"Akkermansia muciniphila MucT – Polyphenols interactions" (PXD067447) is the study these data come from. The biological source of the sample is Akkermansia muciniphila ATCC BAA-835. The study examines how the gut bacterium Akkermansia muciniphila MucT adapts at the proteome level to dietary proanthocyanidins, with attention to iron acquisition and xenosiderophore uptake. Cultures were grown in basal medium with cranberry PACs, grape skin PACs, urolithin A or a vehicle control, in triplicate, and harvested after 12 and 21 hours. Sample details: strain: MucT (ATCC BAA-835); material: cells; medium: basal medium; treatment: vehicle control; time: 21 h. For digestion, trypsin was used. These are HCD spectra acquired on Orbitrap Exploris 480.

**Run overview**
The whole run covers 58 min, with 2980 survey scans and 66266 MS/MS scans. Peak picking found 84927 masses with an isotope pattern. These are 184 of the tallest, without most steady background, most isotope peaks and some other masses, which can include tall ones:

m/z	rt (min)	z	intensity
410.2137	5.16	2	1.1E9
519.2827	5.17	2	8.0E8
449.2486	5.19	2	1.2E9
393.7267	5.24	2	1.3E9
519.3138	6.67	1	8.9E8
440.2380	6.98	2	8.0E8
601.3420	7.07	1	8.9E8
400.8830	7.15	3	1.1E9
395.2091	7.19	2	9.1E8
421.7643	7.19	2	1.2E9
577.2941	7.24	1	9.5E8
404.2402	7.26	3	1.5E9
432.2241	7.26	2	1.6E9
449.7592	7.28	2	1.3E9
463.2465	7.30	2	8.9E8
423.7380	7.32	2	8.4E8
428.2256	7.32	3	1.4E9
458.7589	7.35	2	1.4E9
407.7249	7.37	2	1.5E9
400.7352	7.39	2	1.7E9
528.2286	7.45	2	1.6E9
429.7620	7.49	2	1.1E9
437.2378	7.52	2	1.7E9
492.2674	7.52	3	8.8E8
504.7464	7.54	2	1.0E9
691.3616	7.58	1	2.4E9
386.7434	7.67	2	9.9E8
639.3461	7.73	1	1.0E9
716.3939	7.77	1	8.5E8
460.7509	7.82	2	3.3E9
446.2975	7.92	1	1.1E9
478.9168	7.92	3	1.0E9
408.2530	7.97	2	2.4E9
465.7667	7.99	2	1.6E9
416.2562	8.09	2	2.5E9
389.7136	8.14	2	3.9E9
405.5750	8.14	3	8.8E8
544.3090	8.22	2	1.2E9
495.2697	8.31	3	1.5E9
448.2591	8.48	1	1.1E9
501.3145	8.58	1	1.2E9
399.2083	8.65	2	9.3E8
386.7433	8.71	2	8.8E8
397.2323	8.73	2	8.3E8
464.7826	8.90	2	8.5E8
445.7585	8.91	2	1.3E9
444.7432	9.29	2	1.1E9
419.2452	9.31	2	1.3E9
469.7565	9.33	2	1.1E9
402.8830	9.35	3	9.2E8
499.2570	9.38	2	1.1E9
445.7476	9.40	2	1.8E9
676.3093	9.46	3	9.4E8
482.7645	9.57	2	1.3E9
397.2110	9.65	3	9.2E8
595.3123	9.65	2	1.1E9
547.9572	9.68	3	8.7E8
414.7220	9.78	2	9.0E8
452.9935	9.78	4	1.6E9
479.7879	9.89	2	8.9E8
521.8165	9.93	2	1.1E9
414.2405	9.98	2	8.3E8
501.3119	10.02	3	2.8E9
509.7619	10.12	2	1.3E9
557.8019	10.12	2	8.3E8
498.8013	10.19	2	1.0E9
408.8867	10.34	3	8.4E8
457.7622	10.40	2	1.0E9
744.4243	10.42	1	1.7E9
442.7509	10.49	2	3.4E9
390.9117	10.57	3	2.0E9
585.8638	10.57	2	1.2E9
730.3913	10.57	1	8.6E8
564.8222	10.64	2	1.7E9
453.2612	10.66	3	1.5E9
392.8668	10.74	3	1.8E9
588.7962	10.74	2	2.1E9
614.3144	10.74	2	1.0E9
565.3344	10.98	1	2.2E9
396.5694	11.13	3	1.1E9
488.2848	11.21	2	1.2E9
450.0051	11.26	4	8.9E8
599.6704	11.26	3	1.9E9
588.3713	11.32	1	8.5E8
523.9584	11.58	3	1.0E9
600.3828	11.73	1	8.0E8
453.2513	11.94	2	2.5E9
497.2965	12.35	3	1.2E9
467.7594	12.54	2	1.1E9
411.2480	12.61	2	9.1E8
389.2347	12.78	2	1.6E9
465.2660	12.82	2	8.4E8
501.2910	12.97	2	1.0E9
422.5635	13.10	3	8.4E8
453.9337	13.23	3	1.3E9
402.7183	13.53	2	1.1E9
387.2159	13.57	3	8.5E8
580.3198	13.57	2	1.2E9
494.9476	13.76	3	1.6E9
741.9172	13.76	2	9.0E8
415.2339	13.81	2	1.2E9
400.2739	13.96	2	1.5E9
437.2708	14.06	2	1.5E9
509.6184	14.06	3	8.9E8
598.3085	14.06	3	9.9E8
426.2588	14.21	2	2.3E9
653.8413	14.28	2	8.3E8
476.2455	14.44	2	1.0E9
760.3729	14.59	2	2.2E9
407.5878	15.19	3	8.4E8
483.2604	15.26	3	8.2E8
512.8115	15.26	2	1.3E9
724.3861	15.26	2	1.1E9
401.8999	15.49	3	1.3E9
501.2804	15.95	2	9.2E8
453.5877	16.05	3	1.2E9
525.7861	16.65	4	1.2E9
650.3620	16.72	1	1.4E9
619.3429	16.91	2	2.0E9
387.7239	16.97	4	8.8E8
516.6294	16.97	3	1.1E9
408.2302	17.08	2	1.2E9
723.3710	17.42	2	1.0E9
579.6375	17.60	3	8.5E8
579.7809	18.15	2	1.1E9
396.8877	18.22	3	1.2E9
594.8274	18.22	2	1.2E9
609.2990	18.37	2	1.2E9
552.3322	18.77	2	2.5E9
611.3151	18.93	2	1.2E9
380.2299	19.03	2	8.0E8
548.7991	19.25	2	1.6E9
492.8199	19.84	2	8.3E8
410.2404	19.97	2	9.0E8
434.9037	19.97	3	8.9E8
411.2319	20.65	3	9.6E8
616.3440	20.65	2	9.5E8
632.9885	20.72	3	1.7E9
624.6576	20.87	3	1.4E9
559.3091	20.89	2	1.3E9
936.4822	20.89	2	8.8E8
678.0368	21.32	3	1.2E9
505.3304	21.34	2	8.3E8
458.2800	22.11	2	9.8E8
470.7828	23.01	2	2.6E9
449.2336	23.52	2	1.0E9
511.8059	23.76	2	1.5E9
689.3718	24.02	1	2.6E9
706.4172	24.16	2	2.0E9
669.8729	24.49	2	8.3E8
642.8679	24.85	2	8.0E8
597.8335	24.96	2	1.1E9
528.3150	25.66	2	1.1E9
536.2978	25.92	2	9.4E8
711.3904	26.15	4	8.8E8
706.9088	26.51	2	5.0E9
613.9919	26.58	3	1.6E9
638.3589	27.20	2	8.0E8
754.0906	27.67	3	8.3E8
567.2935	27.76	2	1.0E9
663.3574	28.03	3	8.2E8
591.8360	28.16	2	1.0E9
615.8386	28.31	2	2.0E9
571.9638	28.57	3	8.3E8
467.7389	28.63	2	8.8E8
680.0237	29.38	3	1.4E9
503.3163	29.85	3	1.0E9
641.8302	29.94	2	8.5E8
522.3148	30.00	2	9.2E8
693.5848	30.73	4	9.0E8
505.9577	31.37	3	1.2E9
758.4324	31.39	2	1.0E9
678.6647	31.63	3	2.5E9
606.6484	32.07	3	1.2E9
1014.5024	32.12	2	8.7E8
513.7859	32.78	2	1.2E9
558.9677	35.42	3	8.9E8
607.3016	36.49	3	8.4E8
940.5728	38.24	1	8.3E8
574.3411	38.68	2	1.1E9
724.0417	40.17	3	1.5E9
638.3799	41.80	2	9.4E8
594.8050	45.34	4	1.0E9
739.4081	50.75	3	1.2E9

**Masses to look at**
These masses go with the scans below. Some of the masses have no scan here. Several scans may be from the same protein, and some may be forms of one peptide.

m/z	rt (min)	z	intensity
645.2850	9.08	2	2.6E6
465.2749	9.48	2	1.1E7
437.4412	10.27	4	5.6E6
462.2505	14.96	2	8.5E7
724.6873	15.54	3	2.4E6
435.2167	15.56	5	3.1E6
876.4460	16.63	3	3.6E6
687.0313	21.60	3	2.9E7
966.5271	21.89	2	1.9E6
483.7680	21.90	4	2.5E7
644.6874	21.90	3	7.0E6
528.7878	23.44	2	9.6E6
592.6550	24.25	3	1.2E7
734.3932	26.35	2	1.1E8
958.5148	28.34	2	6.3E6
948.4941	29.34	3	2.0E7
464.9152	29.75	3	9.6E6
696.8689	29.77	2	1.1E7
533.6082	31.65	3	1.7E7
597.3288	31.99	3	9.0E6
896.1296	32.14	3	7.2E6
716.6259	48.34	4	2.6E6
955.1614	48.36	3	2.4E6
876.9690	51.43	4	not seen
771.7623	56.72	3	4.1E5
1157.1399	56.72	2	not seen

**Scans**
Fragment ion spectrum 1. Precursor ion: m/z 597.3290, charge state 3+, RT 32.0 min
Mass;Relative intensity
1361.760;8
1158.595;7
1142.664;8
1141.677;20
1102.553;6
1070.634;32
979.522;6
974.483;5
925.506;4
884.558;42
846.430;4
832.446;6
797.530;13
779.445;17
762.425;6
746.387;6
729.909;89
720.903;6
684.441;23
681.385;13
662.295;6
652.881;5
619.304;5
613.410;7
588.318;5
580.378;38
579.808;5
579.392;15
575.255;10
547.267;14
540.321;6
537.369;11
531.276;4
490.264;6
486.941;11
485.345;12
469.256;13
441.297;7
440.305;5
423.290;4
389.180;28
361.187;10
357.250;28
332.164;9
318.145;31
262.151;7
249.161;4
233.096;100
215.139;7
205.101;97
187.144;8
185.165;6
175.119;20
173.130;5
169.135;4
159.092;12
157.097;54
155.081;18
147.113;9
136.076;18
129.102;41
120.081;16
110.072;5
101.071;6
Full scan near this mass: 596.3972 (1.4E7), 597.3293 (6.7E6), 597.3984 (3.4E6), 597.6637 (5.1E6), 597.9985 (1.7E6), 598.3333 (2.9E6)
Match: TMVPGYAWSLAQKPLK [99%]
From: DUF374 domain-containing protein (Amuc_1640, B2UM16)
Annotated peaks:
mz,ion
147.113,y_1
357.250,y_3
485.345,y_4
613.410,y_5
684.441,y_6
797.530,y_7
884.558,y_8
1070.634,y_9
1141.677,y_10
1361.760,y_12
681.385,y_12²⁺
729.909,y_13²⁺
486.941,y_13³⁺
779.445,y_14²⁺
233.096,b_2
332.164,b_3
129.102,y_1-H2O
720.903,y_13-H2O²⁺
205.101,a_2
155.081,int. PG
318.145,int. PGY
389.180,int. PGYA
662.295,int. PGYAWS
101.071,imm Q
136.076,imm Y
159.092,imm W

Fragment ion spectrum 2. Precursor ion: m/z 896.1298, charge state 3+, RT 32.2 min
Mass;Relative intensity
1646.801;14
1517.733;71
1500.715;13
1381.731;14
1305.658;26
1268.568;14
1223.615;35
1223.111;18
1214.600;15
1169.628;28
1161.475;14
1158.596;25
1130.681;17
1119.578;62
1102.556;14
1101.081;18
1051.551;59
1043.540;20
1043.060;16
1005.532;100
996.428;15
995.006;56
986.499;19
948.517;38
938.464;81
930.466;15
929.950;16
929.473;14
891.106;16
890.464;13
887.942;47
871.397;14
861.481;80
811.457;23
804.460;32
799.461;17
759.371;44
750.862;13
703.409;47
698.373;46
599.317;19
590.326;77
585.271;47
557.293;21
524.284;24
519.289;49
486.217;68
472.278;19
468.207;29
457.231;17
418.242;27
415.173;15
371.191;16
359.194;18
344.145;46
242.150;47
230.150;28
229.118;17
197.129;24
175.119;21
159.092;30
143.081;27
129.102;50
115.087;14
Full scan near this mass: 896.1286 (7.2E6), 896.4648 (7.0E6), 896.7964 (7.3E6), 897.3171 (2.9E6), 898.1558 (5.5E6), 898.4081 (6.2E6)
Match: AAVEDVLITKEPDWNGSGTLATGSVR [99%]
From: Hydroxymethylbilane synthase (Amuc_0090, B2ULP1)
Annotated peaks:
mz,ion
175.119,y_1
418.242,y_4
519.289,y_5
590.326,y_6
703.409,y_7
804.460,y_8
861.481,y_9
948.517,y_10
1005.532,y_11
1119.578,y_12
1305.658,y_13
1517.733,y_15
759.371,y_15²⁺
887.942,y_17²⁺
938.464,y_18²⁺
995.006,y_19²⁺
1051.551,y_20²⁺
1101.081,y_21²⁺
1158.596,y_22²⁺
1223.111,y_23²⁺
143.081,b_2
242.150,b_3
371.191,b_4
486.217,b_5
698.373,b_7
811.457,b_8
1381.731,b_13
1102.556,y_12-NH3
1500.715,y_15-NH3
750.862,y_15-NH3²⁺
929.950,y_18-NH3²⁺
986.499,y_19-NH3²⁺
1214.600,y_23-NH3²⁺
468.207,b_5-H2O
115.087,a_2
229.118,int. VE
230.150,int. TK
344.145,int. VED
359.194,int. TKE
457.231,int. EDVL
472.278,int. ITKE
159.092,imm W
1223.615,y_23²⁺ isotope

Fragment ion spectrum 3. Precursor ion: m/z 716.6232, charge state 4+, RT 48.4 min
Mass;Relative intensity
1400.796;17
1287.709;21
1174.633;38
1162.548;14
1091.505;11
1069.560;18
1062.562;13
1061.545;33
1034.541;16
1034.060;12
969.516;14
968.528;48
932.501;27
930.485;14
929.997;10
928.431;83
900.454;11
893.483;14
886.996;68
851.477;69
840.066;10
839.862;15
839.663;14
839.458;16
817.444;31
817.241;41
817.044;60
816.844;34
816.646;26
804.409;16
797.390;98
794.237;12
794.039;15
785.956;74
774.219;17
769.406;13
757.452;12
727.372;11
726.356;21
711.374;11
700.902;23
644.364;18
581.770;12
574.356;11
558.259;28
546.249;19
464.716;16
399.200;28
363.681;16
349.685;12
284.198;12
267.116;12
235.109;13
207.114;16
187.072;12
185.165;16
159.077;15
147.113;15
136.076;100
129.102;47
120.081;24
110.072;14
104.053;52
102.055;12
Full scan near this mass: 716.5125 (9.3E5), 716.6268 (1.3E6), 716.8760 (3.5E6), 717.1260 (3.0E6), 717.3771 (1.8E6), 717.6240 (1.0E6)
Match: DASRQPAAMYAMGILLLEKDDLSGAVK [99%]
From: TPR repeat-containing protein (Amuc_0466, B2UNJ2)
Annotated peaks:
mz,ion
147.113,y_1
574.356,y_6
804.409,y_8
932.501,y_9
1061.545,y_10
1174.633,y_11
1287.709,y_12
644.364,y_12²⁺
1400.796,y_13
700.902,y_13²⁺
757.452,y_14²⁺
785.956,y_15²⁺
851.477,y_16²⁺
886.996,y_17²⁺
968.528,y_18²⁺
1034.060,y_19²⁺
1069.560,y_20²⁺
769.406,y_22³⁺
187.072,b_2
558.259,b_5
726.356,b_7
363.681,b_7²⁺
797.390,b_8
399.200,b_8²⁺
928.431,b_9
464.716,b_9²⁺
1091.505,b_10
546.249,b_10²⁺
1162.548,b_11
581.770,b_11²⁺
129.102,y_1-H2O
159.077,a_2
207.114,int. YA-CO
235.109,int. YA
284.198,int. GIL
102.055,imm E
104.053,imm M
136.076,imm Y

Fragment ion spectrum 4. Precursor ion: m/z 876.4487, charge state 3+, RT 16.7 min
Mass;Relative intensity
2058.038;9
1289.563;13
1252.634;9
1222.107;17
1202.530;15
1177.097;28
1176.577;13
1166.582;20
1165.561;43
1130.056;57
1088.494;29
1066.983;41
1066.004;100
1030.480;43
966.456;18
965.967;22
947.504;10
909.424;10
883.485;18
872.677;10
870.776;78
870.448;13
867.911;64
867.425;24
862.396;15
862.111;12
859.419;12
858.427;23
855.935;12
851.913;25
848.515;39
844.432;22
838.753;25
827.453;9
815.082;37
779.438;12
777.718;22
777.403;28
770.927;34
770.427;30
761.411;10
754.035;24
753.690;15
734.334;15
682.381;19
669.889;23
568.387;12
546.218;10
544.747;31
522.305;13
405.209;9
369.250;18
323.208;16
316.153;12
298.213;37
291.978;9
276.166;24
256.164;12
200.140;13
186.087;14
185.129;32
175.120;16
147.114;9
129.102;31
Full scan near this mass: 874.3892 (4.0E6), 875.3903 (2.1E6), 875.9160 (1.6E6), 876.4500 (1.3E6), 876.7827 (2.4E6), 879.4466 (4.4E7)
Match: LALAKAEIDREKSNPEQAEEETR [99%]
From: TPR repeat-containing protein (Amuc_0466, B2UNJ2)
Annotated peaks:
mz,ion
175.120,y_1
276.166,y_2
405.209,y_3
734.334,y_6
862.396,y_7
1088.494,y_9
544.747,y_9²⁺
1202.530,y_10
1289.563,y_11
851.913,y_14²⁺
909.424,y_15²⁺
965.967,y_16²⁺
1030.480,y_17²⁺
1066.004,y_18²⁺
1130.056,y_19²⁺
1165.561,y_20²⁺
1222.107,y_21²⁺
838.753,y_22³⁺
185.129,b_2
298.213,b_3
369.250,b_4
568.387,b_6
669.889,b_12²⁺
770.427,b_14²⁺
883.485,b_16²⁺
947.504,b_17²⁺
1176.577,b_21²⁺
761.411,b_14-H2O²⁺
870.448,prec-H2O³⁺
870.776,prec-NH3³⁺
200.140,int. AK
256.164,int. ALA
770.927,b_14²⁺ isotope

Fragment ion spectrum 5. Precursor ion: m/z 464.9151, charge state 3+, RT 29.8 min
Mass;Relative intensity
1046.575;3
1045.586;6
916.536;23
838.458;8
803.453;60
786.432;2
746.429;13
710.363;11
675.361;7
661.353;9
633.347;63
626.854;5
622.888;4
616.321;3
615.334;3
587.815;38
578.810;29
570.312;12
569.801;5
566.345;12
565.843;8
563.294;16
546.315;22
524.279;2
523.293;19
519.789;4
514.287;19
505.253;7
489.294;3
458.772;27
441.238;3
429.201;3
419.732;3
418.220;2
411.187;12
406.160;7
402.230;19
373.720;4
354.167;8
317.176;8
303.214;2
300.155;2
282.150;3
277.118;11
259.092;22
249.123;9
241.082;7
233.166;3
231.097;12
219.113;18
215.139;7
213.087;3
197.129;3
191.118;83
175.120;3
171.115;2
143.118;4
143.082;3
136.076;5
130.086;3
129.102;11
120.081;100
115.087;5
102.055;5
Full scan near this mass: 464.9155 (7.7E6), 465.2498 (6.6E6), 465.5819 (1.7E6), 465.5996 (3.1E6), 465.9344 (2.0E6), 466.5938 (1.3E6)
Match: AFEELGLSGWRK [99%]
From: Hydroxymethylbilane synthase (Amuc_0090, B2ULP1)
Annotated peaks:
mz,ion
303.214,y_2
489.294,y_3
546.315,y_4
633.347,y_5
317.176,y_5²⁺
746.429,y_6
373.720,y_6²⁺
803.453,y_7
402.230,y_7²⁺
916.536,y_8
458.772,y_8²⁺
1045.586,y_9
523.293,y_9²⁺
587.815,y_10²⁺
661.353,y_11²⁺
441.238,y_11³⁺
219.113,b_2
129.102,y_1-H2O
130.086,y_1-NH3
615.334,y_5-H2O
616.321,y_5-NH3
786.432,y_7-NH3
514.287,y_9-H2O²⁺
578.810,y_10-H2O²⁺
191.118,a_2
143.118,int. LG-CO
171.115,int. LG
231.097,int. EE-CO
241.082,int. EE-H2O
249.123,int. FE-CO
259.092,int. EE
277.118,int. FE
300.155,int. ELG
406.160,int. FEE
429.201,int. EELG
102.055,imm E
120.081,imm F

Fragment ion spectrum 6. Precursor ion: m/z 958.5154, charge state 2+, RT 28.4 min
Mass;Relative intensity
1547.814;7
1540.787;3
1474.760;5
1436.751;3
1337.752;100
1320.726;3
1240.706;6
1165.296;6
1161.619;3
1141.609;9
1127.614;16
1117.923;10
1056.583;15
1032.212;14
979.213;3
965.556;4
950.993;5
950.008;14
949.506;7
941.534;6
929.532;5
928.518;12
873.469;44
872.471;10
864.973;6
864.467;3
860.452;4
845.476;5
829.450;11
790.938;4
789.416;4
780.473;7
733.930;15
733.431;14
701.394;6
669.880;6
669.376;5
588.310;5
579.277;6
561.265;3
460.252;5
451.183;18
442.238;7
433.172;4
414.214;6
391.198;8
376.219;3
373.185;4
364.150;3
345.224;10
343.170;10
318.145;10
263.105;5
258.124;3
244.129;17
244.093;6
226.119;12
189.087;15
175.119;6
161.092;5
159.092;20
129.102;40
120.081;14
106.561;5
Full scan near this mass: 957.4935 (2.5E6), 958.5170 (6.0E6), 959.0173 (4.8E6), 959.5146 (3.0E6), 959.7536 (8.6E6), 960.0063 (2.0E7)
Match: STFDKPLAQVQLQDVAR [99%]
From: Chloride channel core (Amuc_2049, B2UP88)
Annotated peaks:
mz,ion
175.119,y_1
345.224,y_3
460.252,y_4
588.310,y_5
701.394,y_6
829.450,y_7
928.518,y_8
1056.583,y_9
1127.614,y_10
1240.706,y_11
1337.752,y_12
669.376,y_12²⁺
733.431,y_13²⁺
790.938,y_14²⁺
864.467,y_15²⁺
189.087,b_2
451.183,b_4
579.277,b_5
789.416,b_7
860.452,b_8
442.238,y_4-H2O
1320.726,y_12-NH3
318.145,b_3-H2O
433.172,b_4-H2O
561.265,b_5-H2O
161.092,a_2
949.506,prec-H2O²⁺
950.008,prec-NH3²⁺
244.093,int. QD
244.129,int. DK
263.105,int. FD
364.150,int. TFD
391.198,int. FDK
120.081,imm F
669.880,y_12²⁺ isotope
733.930,y_13²⁺ isotope
864.973,y_15²⁺ isotope

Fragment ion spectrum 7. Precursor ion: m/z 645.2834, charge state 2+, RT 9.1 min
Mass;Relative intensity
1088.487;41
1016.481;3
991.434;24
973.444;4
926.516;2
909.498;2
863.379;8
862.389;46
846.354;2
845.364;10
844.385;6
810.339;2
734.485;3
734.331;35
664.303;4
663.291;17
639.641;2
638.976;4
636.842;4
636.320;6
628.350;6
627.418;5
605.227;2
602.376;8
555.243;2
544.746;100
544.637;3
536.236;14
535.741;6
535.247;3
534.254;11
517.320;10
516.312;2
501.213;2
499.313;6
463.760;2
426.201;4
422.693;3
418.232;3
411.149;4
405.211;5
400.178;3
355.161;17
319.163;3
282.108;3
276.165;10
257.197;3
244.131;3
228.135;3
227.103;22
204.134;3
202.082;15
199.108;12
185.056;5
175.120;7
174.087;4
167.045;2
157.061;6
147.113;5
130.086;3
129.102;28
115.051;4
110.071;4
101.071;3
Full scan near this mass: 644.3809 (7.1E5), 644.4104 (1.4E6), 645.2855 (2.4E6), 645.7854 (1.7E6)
Relative to scan 4, this peptide measures about 1337.77 Da lighter. Recurring here: that scan's y_1, y_2, y_3, y_6, y_7, y_9 and y_9²⁺.
Match: SNPEQAEEETR [99%]
From: TPR repeat-containing protein (Amuc_0466, B2UNJ2)
Annotated peaks:
mz,ion
175.120,y_1
276.165,y_2
405.211,y_3
534.254,y_4
663.291,y_5
734.331,y_6
862.389,y_7
991.434,y_8
1088.487,y_9
544.746,y_9²⁺
202.082,b_2
844.385,y_7-H2O
845.364,y_7-NH3
422.693,y_7-H2O²⁺
535.741,y_9-H2O²⁺
536.236,y_9-NH3²⁺
185.056,b_2-NH3
282.108,b_3-NH3
411.149,b_4-NH3
174.087,a_2
199.108,int. PE-CO
227.103,int. PE
355.161,int. PEQ
426.201,int. PEQA
555.243,int. PEQAE
101.071,imm Q

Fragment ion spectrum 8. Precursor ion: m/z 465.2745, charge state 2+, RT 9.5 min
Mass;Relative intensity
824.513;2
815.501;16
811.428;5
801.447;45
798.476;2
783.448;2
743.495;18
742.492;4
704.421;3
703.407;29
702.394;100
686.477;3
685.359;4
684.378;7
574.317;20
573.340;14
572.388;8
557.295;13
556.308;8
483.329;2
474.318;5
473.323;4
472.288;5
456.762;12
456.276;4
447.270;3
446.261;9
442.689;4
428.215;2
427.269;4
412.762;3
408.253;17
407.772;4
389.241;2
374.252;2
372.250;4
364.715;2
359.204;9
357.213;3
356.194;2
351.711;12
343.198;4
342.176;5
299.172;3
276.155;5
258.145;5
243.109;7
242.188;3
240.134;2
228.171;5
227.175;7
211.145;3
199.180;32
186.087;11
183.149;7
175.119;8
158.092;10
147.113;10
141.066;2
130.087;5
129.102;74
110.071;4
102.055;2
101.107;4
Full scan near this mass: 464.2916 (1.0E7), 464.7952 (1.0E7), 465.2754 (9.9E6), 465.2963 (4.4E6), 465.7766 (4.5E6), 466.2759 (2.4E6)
Match: KVETLPSR [99%]
From: Membrane-fusion protein-like protein (Amuc_1060, B2UR01)
Annotated peaks:
mz,ion
175.119,y_1
359.204,y_3
472.288,y_4
573.340,y_5
801.447,y_7
228.171,b_2
357.213,b_3
158.092,y_1-NH3
342.176,y_3-NH3
556.308,y_5-NH3
685.359,y_6-NH3
211.145,b_2-NH3
101.107,a_1
456.762,prec-NH3²⁺
102.055,imm E

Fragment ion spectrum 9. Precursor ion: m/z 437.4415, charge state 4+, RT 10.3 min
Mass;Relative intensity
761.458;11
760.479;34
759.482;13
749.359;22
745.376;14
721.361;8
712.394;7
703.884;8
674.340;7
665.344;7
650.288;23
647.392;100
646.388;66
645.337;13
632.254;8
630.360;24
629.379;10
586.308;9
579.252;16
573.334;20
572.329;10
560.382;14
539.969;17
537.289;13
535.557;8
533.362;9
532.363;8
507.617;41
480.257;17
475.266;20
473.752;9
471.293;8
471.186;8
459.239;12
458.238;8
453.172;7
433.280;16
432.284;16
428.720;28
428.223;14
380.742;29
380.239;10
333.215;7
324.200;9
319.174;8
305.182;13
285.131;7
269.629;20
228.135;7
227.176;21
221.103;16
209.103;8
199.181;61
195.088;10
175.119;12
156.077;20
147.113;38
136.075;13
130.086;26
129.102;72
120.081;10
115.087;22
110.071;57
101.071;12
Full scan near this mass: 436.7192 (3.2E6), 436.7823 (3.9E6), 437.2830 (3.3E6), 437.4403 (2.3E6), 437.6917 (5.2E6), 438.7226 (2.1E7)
Match: AAGHFHADGQFHEGEH [90%]
From: Membrane-fusion protein-like protein (Amuc_1060, B2UR01)
Annotated peaks:
mz,ion
156.077,y_1
471.186,y_4
632.254,y_11²⁺
535.557,y_14³⁺
453.172,y_4-H2O
115.087,a_2
101.071,imm Q
110.071,imm H
120.081,imm F

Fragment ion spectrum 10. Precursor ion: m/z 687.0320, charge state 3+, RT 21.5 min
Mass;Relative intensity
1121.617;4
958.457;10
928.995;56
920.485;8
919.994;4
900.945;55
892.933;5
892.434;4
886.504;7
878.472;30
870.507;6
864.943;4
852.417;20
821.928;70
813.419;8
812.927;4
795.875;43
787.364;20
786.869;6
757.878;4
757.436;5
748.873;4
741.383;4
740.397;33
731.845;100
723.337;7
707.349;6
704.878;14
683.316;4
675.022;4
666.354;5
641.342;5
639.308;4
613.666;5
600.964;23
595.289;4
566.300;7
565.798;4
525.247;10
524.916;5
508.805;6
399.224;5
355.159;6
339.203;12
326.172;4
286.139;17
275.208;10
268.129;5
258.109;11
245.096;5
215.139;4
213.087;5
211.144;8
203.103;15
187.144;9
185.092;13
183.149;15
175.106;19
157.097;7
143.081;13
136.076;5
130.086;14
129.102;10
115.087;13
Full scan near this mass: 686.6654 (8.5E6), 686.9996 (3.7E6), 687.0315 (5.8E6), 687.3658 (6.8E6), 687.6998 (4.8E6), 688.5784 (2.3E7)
Match: unassigned

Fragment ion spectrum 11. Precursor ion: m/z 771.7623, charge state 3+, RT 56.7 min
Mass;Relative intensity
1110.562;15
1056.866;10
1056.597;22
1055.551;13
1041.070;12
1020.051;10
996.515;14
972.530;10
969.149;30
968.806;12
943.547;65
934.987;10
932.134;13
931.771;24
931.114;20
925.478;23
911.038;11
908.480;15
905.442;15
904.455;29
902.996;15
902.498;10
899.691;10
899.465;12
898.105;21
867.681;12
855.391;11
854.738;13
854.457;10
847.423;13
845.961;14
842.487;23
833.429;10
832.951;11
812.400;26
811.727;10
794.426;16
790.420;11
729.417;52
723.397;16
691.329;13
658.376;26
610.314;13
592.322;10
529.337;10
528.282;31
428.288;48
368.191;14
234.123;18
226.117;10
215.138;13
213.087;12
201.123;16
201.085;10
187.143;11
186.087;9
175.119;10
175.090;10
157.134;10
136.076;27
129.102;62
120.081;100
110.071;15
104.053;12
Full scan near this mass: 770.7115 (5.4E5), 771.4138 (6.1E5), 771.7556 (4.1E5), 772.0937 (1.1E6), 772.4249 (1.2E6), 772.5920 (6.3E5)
Match: MAPQAAELLANFITLAETPALK [90%]
From: TPR repeat-containing protein (Amuc_0466, B2UNJ2)
Annotated peaks:
mz,ion
428.288,y_4
529.337,y_5
658.376,y_6
729.417,y_7
842.487,y_8
943.547,y_9
812.400,b_8
925.478,b_9
996.515,b_10
1110.562,b_11
129.102,y_1-H2O
175.090,a_2
368.191,int. APQA
104.053,imm M
120.081,imm F

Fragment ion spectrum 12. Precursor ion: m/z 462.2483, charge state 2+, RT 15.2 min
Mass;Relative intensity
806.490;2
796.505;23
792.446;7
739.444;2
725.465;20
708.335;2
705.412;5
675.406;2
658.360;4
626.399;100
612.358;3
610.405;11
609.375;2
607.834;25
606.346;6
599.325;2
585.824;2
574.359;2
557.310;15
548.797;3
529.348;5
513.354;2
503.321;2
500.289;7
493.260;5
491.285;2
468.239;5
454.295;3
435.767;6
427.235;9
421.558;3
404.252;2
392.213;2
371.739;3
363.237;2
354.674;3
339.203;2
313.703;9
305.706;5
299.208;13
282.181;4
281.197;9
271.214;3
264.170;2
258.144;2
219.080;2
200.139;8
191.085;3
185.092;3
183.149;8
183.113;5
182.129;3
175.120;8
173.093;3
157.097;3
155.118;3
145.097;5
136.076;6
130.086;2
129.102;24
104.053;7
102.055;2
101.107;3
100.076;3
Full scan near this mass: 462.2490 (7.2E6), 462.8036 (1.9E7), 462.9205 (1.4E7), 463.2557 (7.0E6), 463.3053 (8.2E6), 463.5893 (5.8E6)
Match: MSVLTSASK [90%]
From: DUF374 domain-containing protein (Amuc_1640, B2UM16)
Annotated peaks:
mz,ion
392.213,y_4
493.260,y_5
606.346,y_6
705.412,y_7
792.446,y_8
219.080,b_2
129.102,y_1-H2O
130.086,y_1-NH3
191.085,a_2
101.107,imm K
104.053,imm M
Probably mixed in: KAVPGIAIR [z=2] - y_1 175.120, b_2 200.139, b_3 299.208, y_5 529.348, y_6 626.399, y_7 725.465, y_8 796.505

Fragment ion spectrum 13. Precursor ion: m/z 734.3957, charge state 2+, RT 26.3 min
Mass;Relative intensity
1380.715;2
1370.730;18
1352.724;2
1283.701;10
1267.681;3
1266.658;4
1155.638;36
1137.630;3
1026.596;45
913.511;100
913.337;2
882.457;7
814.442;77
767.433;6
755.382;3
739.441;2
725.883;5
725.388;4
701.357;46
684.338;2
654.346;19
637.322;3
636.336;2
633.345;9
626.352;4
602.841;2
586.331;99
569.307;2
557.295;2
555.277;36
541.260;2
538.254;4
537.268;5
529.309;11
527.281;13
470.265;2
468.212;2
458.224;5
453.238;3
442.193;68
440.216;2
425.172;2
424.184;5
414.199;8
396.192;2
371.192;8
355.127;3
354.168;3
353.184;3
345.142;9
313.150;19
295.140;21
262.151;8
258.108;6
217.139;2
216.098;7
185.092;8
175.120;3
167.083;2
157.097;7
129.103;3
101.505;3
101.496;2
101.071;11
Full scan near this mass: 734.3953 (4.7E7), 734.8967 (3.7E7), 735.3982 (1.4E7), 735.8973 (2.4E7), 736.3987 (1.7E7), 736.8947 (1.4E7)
Match: no peptide assigned

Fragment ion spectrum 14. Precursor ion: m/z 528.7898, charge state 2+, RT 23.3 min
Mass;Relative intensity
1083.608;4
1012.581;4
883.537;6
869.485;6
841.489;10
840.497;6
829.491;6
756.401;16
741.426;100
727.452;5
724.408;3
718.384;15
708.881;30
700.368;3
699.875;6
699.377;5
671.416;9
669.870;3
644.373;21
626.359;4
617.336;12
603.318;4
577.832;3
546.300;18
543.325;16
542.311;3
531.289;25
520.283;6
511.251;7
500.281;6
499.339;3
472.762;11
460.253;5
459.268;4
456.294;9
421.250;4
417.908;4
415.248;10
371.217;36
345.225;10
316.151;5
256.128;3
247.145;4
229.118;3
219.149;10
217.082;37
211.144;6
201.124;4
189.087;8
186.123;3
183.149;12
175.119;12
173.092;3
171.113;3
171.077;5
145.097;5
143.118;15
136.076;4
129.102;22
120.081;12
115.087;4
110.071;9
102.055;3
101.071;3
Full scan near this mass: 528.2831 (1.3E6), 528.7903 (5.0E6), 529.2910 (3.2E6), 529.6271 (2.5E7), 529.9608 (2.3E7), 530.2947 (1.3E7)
Match: TDVPLADVAR [99%]
From: Hydroxymethylbilane synthase (Amuc_0090, B2ULP1)
Annotated peaks:
mz,ion
175.119,y_1
345.225,y_3
460.253,y_4
531.289,y_5
644.373,y_6
741.426,y_7
371.217,y_7²⁺
840.497,y_8
217.082,b_2
316.151,b_3
626.359,y_6-H2O
189.087,a_2
183.149,int. PL-CO
211.144,int. PL
Probably mixed in: GLGSRVEGITASNLGR [z=3] - b_2 171.113, y_4 459.268, y_5 546.300, y_6 617.336, b_7 699.377, y_7 718.384, b_8 756.401, b_9 869.485

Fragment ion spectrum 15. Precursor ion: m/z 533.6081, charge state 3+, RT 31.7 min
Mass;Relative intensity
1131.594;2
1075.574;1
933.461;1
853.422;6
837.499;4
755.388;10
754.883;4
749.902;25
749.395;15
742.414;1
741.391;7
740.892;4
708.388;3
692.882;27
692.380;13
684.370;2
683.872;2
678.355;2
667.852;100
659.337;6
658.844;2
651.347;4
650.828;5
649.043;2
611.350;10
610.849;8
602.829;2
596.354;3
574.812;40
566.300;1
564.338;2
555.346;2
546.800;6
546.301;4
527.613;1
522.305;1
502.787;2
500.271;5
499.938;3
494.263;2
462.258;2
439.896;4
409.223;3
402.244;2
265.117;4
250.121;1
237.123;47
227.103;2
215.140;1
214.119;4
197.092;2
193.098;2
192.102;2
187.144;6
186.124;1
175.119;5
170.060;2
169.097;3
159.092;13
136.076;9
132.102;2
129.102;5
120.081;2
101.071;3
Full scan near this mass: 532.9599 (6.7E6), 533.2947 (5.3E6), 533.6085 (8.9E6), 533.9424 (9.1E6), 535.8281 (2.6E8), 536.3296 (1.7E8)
Match: TYWGSGLRFENLR [99%]
From: Hydroxymethylbilane synthase (Amuc_0090, B2ULP1)
Annotated peaks:
mz,ion
175.119,y_1
402.244,y_3
678.355,y_5
502.787,y_8²⁺
546.301,y_9²⁺
574.812,y_10²⁺
667.852,y_11²⁺
749.395,y_12²⁺
265.117,b_2
409.223,y_6-NH3²⁺
494.263,y_8-NH3²⁺
1131.594,y_10-NH3
566.300,y_10-NH3²⁺
658.844,y_11-H2O²⁺
659.337,y_11-NH3²⁺
237.123,a_2
527.613,prec-H2O³⁺
120.081,imm F
136.076,imm Y
159.092,imm W
749.902,y_12²⁺ isotope

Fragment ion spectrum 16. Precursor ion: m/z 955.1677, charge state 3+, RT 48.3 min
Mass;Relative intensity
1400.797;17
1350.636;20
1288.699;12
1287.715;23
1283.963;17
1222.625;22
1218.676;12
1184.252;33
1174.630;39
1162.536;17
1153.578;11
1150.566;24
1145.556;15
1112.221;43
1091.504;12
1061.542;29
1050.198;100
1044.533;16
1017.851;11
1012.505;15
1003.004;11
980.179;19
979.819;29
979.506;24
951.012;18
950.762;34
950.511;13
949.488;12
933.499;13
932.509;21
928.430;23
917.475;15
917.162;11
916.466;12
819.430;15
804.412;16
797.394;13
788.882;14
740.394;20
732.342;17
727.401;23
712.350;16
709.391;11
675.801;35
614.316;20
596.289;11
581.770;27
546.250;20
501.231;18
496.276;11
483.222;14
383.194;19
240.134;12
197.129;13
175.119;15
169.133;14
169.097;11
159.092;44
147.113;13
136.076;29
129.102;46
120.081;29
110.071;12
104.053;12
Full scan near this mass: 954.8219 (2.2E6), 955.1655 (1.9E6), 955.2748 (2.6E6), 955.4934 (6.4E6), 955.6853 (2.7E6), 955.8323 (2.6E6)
Same neutral mass as scan 3, at another charge and at about the same time. The peaks in common include that scan's b_11²⁺, y_1, y_8, y_9, y_10, y_11, y_12 and y_13.
Match: DASRQPAAMYAMGILLLEKDDLSGAVK [99%]
From: TPR repeat-containing protein (Amuc_0466, B2UNJ2)
Annotated peaks:
mz,ion
147.113,y_1
804.412,y_8
932.509,y_9
1061.542,y_10
1174.630,y_11
1287.715,y_12
1400.797,y_13
797.394,b_8
928.430,b_9
1091.504,b_10
546.250,b_10²⁺
1162.536,b_11
581.770,b_11²⁺
675.801,b_13²⁺
732.342,b_14²⁺
788.882,b_15²⁺
1145.556,b_21²⁺
129.102,y_1-H2O
1044.533,y_10-NH3
949.488,prec-NH3³⁺
240.134,int. PAA
104.053,imm M
136.076,imm Y

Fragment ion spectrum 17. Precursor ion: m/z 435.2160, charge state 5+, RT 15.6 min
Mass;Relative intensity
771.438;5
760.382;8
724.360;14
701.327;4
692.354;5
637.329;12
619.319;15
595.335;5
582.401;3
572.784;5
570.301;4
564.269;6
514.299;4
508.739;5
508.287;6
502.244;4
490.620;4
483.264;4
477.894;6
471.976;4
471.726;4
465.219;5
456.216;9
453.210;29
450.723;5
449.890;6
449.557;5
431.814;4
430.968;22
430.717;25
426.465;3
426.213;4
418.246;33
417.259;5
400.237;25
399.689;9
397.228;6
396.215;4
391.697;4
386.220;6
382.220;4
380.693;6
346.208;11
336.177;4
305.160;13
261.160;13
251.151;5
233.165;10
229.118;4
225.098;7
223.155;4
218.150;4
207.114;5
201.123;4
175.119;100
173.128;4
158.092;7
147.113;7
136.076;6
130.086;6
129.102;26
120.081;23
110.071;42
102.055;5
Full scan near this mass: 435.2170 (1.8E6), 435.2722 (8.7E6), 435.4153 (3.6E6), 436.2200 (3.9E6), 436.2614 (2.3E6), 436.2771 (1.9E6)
Match: HSLDMRFEKVEETSHGAAK [99%]
From: Membrane-fusion protein-like protein (Amuc_1060, B2UR01)
Annotated peaks:
mz,ion
147.113,y_1
218.150,y_2
346.208,y_4
483.264,y_5
570.301,y_6
336.177,y_7²⁺
465.219,y_9²⁺
225.098,b_2
453.210,b_4
508.739,b_8²⁺
572.784,b_9²⁺
129.102,y_1-H2O
130.086,y_1-NH3
201.123,y_2-NH3
391.697,y_8-H2O²⁺
456.216,y_9-H2O²⁺
564.269,b_9-NH3²⁺
431.814,prec-NH3⁵⁺
102.055,imm E
110.071,imm H
120.081,imm F

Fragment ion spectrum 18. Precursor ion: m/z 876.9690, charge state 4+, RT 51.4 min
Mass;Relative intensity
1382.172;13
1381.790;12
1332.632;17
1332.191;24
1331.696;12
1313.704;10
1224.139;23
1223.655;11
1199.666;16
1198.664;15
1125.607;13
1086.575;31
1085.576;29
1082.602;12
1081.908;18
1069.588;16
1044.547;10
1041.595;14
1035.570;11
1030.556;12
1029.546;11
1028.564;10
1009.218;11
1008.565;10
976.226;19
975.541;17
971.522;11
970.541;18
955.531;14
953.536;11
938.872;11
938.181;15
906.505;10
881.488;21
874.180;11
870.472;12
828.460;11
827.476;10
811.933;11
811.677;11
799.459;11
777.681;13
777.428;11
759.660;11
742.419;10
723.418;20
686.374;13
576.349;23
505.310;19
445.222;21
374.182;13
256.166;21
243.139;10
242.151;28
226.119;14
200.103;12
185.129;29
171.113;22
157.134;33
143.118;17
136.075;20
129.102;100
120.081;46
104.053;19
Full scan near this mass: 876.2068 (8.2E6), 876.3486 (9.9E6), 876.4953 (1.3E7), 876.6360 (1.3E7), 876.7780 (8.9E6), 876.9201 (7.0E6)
Match: no confident match

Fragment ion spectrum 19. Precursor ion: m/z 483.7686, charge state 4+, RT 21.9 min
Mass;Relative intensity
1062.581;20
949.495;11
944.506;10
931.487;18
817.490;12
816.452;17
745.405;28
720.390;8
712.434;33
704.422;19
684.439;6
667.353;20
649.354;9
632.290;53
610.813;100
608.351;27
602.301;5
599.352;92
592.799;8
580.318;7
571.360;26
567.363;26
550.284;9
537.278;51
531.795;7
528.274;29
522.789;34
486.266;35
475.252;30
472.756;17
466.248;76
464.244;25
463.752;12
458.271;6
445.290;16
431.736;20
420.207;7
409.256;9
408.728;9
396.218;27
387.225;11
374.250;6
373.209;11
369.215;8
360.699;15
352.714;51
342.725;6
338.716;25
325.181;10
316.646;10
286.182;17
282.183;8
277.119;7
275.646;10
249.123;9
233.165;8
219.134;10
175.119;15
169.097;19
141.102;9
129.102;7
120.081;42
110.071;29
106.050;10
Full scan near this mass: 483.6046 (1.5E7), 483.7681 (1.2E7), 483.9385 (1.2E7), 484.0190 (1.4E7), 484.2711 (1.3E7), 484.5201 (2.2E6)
Match: LRESILFEQAHYAAKR [99%]
From: TPR repeat-containing protein (Amuc_0466, B2UNJ2)
Annotated peaks:
mz,ion
175.119,y_1
374.250,y_3
445.290,y_4
608.351,y_5
745.405,y_6
373.209,y_6²⁺
816.452,y_7
408.728,y_7²⁺
944.506,y_8
472.756,y_8²⁺
537.278,y_9²⁺
610.813,y_10²⁺
667.353,y_11²⁺
486.266,b_4
599.352,b_5
712.434,b_6
464.244,y_8-NH3²⁺
528.274,y_9-H2O²⁺
602.301,y_10-NH3²⁺
458.271,a_4
571.360,a_5
684.439,a_6
249.123,int. FE-CO
277.119,int. FE
110.071,imm H
120.081,imm F
Probably mixed in: RHGQAVAAASLPALS [z=3] - y_1 106.050, y_2 219.134, y_4 387.225, b_5 550.284, b_6 649.354, b_7 720.390, b_10 949.495, b_11 1062.581

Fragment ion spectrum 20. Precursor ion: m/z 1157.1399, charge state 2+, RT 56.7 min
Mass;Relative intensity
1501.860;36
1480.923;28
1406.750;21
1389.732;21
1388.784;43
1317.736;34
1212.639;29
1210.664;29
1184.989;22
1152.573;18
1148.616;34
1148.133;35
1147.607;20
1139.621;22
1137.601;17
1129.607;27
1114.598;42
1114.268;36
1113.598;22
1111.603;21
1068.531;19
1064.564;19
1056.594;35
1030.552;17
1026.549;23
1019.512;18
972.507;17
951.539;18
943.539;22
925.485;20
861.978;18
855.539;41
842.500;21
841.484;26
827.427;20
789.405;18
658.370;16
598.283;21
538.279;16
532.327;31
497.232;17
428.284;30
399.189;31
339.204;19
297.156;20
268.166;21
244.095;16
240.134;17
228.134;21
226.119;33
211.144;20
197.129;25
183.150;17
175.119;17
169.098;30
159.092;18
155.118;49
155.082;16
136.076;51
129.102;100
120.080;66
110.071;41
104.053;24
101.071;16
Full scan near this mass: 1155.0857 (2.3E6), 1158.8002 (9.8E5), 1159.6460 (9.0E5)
The same neutral mass as scan 11, in a different charge state and at about the same time. Recurring here: scan 11's b_9, y_4, y_6, y_8 and y_9.
Match: MAPQAAELLANFITLAETPALK [90%]
From: TPR repeat-containing protein (Amuc_0466, B2UNJ2)
Annotated peaks:
mz,ion
428.284,y_4
658.370,y_6
842.500,y_8
943.539,y_9
1317.736,y_12
1388.784,y_13
1501.860,y_14
925.485,b_9
129.102,y_1-H2O
1148.133,prec-H2O²⁺
1148.616,prec-NH3²⁺
297.156,int. APQ
399.189,int. AETP
497.232,int. PQAAE
101.071,imm Q
104.053,imm M
120.080,imm F

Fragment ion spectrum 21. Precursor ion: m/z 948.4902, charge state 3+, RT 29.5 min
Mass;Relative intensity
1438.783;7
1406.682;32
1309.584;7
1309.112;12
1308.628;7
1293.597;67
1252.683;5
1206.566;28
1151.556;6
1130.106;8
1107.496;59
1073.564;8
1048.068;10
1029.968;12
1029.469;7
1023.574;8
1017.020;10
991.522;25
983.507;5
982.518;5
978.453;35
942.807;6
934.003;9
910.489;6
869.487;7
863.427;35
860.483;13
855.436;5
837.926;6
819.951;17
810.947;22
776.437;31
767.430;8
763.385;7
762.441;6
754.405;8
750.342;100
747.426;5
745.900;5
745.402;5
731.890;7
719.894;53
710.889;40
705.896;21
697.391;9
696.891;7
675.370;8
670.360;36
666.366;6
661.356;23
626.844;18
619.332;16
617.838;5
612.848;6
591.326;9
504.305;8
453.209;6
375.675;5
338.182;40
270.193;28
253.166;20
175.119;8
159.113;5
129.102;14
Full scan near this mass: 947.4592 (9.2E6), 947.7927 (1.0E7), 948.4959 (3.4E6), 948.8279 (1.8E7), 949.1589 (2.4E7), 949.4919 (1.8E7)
Match: AAVEDVLITKEPDWN[Deamidated]GSGTLATGSVRR [40%]
From: Hydroxymethylbilane synthase (Amuc_0090, B2ULP1), if the peptide is right
Annotated peaks:
mz,ion
175.119,y_1
731.890,y_14²⁺
837.926,y_16²⁺
1017.020,y_19²⁺
1073.564,y_20²⁺
1130.106,y_21²⁺

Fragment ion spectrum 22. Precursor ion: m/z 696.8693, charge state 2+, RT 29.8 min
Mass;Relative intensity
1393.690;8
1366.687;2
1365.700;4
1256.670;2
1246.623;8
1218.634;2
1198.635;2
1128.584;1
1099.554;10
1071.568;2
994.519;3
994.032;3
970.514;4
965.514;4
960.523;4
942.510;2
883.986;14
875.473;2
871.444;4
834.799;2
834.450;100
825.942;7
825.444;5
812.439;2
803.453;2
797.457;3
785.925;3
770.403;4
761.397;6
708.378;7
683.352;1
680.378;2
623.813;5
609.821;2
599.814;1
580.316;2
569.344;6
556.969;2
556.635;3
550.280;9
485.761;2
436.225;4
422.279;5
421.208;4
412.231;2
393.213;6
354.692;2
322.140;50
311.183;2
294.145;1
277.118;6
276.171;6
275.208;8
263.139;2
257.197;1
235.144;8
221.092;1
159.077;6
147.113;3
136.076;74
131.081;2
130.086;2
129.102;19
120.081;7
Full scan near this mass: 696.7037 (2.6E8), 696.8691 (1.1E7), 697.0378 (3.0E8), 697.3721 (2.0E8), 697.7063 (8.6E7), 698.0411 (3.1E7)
Match: AFEELGLSGWRK [45%]
From: Hydroxymethylbilane synthase (Amuc_0090, B2ULP1), if the peptide is right
Annotated peaks:
mz,ion
147.113,y_1
803.453,y_7
1246.623,b_11
623.813,b_11²⁺
129.102,y_1-H2O
130.086,y_1-NH3
1218.634,a_11
120.081,imm F
Probably mixed in: TGYVPGRTPAQYVEFFKK [z=3] - b_2 159.077, y_2 275.208, b_3 322.140, b_4 421.208, y_3 422.279, y_4 569.344, y_6 797.457, y_7 960.523, b_11 1128.584, y_10 1256.670

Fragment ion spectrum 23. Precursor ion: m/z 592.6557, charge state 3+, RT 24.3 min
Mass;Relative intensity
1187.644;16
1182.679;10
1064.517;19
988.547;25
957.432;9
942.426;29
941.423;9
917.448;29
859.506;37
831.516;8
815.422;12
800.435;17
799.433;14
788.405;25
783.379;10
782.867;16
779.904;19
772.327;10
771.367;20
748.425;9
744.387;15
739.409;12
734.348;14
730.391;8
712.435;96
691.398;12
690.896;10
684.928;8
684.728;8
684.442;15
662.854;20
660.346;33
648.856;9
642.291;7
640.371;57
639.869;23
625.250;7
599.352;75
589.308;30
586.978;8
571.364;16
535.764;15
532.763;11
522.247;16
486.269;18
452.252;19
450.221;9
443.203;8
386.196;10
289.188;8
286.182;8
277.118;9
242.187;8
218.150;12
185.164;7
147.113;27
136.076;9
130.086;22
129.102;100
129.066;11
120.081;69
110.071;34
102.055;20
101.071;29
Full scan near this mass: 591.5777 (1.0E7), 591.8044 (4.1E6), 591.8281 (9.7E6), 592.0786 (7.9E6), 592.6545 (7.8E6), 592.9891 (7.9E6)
Against scan 19, this peptide measures about 156.10 Da lighter. The peaks in common include scan 19's b_4, b_5 and b_6. Shifted by that mass: that scan's y_3 to 218.150 (y_2 here), y_4 to 289.188 (y_3 here), y_5 to 452.252 (y_4 here), y_6 to 589.308 (y_5 here), y_7 to 660.346 (y_6 here).
Match: LRESILFEQAHYAAK [99%]
From: TPR repeat-containing protein (Amuc_0466, B2UNJ2)
Annotated peaks:
mz,ion
147.113,y_1
218.150,y_2
289.188,y_3
452.252,y_4
589.308,y_5
660.346,y_6
788.405,y_7
917.448,y_8
1064.517,y_9
532.763,y_9²⁺
486.269,b_4
599.352,b_5
712.435,b_6
859.506,b_7
988.547,b_8
1187.644,b_10
662.854,b_11²⁺
744.387,b_12²⁺
779.904,b_13²⁺
815.422,b_14²⁺
129.102,y_1-H2O
130.086,y_1-NH3
386.196,y_7-NH3²⁺
450.221,y_8-H2O²⁺
684.442,a_6
586.978,prec-NH3³⁺
277.118,int. FE
443.203,int. AHYA
101.071,imm Q
102.055,imm E
110.071,imm H
120.081,imm F
136.076,imm Y

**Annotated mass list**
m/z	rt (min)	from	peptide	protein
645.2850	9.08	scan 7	SNPEQAEEETR	TPR repeat-containing protein (B2UNJ2)
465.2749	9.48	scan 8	KVETLPSR	Membrane-fusion protein-like protein (B2UR01)
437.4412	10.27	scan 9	AAGHFHADGQFHEGEH	Membrane-fusion protein-like protein (B2UR01)
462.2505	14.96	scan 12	MSVLTSASK	DUF374 domain-containing protein (B2UM16)
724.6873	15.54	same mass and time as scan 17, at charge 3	HSLDMRFEKVEETSHGAAK	Membrane-fusion protein-like protein (B2UR01)
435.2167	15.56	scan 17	HSLDMRFEKVEETSHGAAK	Membrane-fusion protein-like protein (B2UR01)
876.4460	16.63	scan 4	LALAKAEIDREKSNPEQAEEETR	TPR repeat-containing protein (B2UNJ2)
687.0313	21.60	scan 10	unknown	-
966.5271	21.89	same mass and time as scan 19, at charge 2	LRESILFEQAHYAAKR	TPR repeat-containing protein (B2UNJ2)
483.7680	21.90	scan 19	LRESILFEQAHYAAKR	TPR repeat-containing protein (B2UNJ2)
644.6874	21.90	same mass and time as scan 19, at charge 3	LRESILFEQAHYAAKR	TPR repeat-containing protein (B2UNJ2)
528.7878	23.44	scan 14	TDVPLADVAR	Hydroxymethylbilane synthase (B2ULP1)
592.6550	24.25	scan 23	LRESILFEQAHYAAK	TPR repeat-containing protein (B2UNJ2)
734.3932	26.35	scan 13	unknown	-
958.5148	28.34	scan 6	STFDKPLAQVQLQDVAR	Chloride channel core (B2UP88)
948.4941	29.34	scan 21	AAVEDVLITKEPDWN[Deamidated]GSGTLATGSVRR (only a guess)	Hydroxymethylbilane synthase (B2ULP1), if the peptide is right
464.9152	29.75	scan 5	AFEELGLSGWRK	Hydroxymethylbilane synthase (B2ULP1)
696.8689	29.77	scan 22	AFEELGLSGWRK (only a guess)	Hydroxymethylbilane synthase (B2ULP1), if the peptide is right
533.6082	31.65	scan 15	TYWGSGLRFENLR	Hydroxymethylbilane synthase (B2ULP1)
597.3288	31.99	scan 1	TMVPGYAWSLAQKPLK	DUF374 domain-containing protein (B2UM16)
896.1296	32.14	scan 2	AAVEDVLITKEPDWNGSGTLATGSVR	Hydroxymethylbilane synthase (B2ULP1)
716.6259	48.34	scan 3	DASRQPAAMYAMGILLLEKDDLSGAVK	TPR repeat-containing protein (B2UNJ2)
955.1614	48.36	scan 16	DASRQPAAMYAMGILLLEKDDLSGAVK	TPR repeat-containing protein (B2UNJ2)
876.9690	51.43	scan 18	unknown	-
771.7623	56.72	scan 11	MAPQAAELLANFITLAETPALK	TPR repeat-containing protein (B2UNJ2)
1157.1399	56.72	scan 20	MAPQAAELLANFITLAETPALK	TPR repeat-containing protein (B2UNJ2)

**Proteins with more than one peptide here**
- Scans 1 and 12: 2 peptides of DUF374 domain-containing protein (Amuc_1640, B2UM16). These scans cover residues 64-88 of its 242 residues.
- Scans 2, 5, 14 and 15: 4 peptides of Hydroxymethylbilane synthase (Amuc_0090, B2ULP1). These scans cover residues 50-59, 109-134, 141-153 and 304-315 of its 325 residues. Scans 21 and 22 may belong here too.
- Scans 3, 4, 7, 11, 16, 19, 20 and 23: 6 peptides of TPR repeat-containing protein (Amuc_0466, B2UNJ2). These scans cover residues 270-292, 355-381 and 496-533 of its 884 residues.
- Scans 8, 9 and 17: 3 peptides of Membrane-fusion protein-like protein (Amuc_1060, B2UR01). These scans cover residues 123-141, 415-422 and 459-474 of its 474 residues.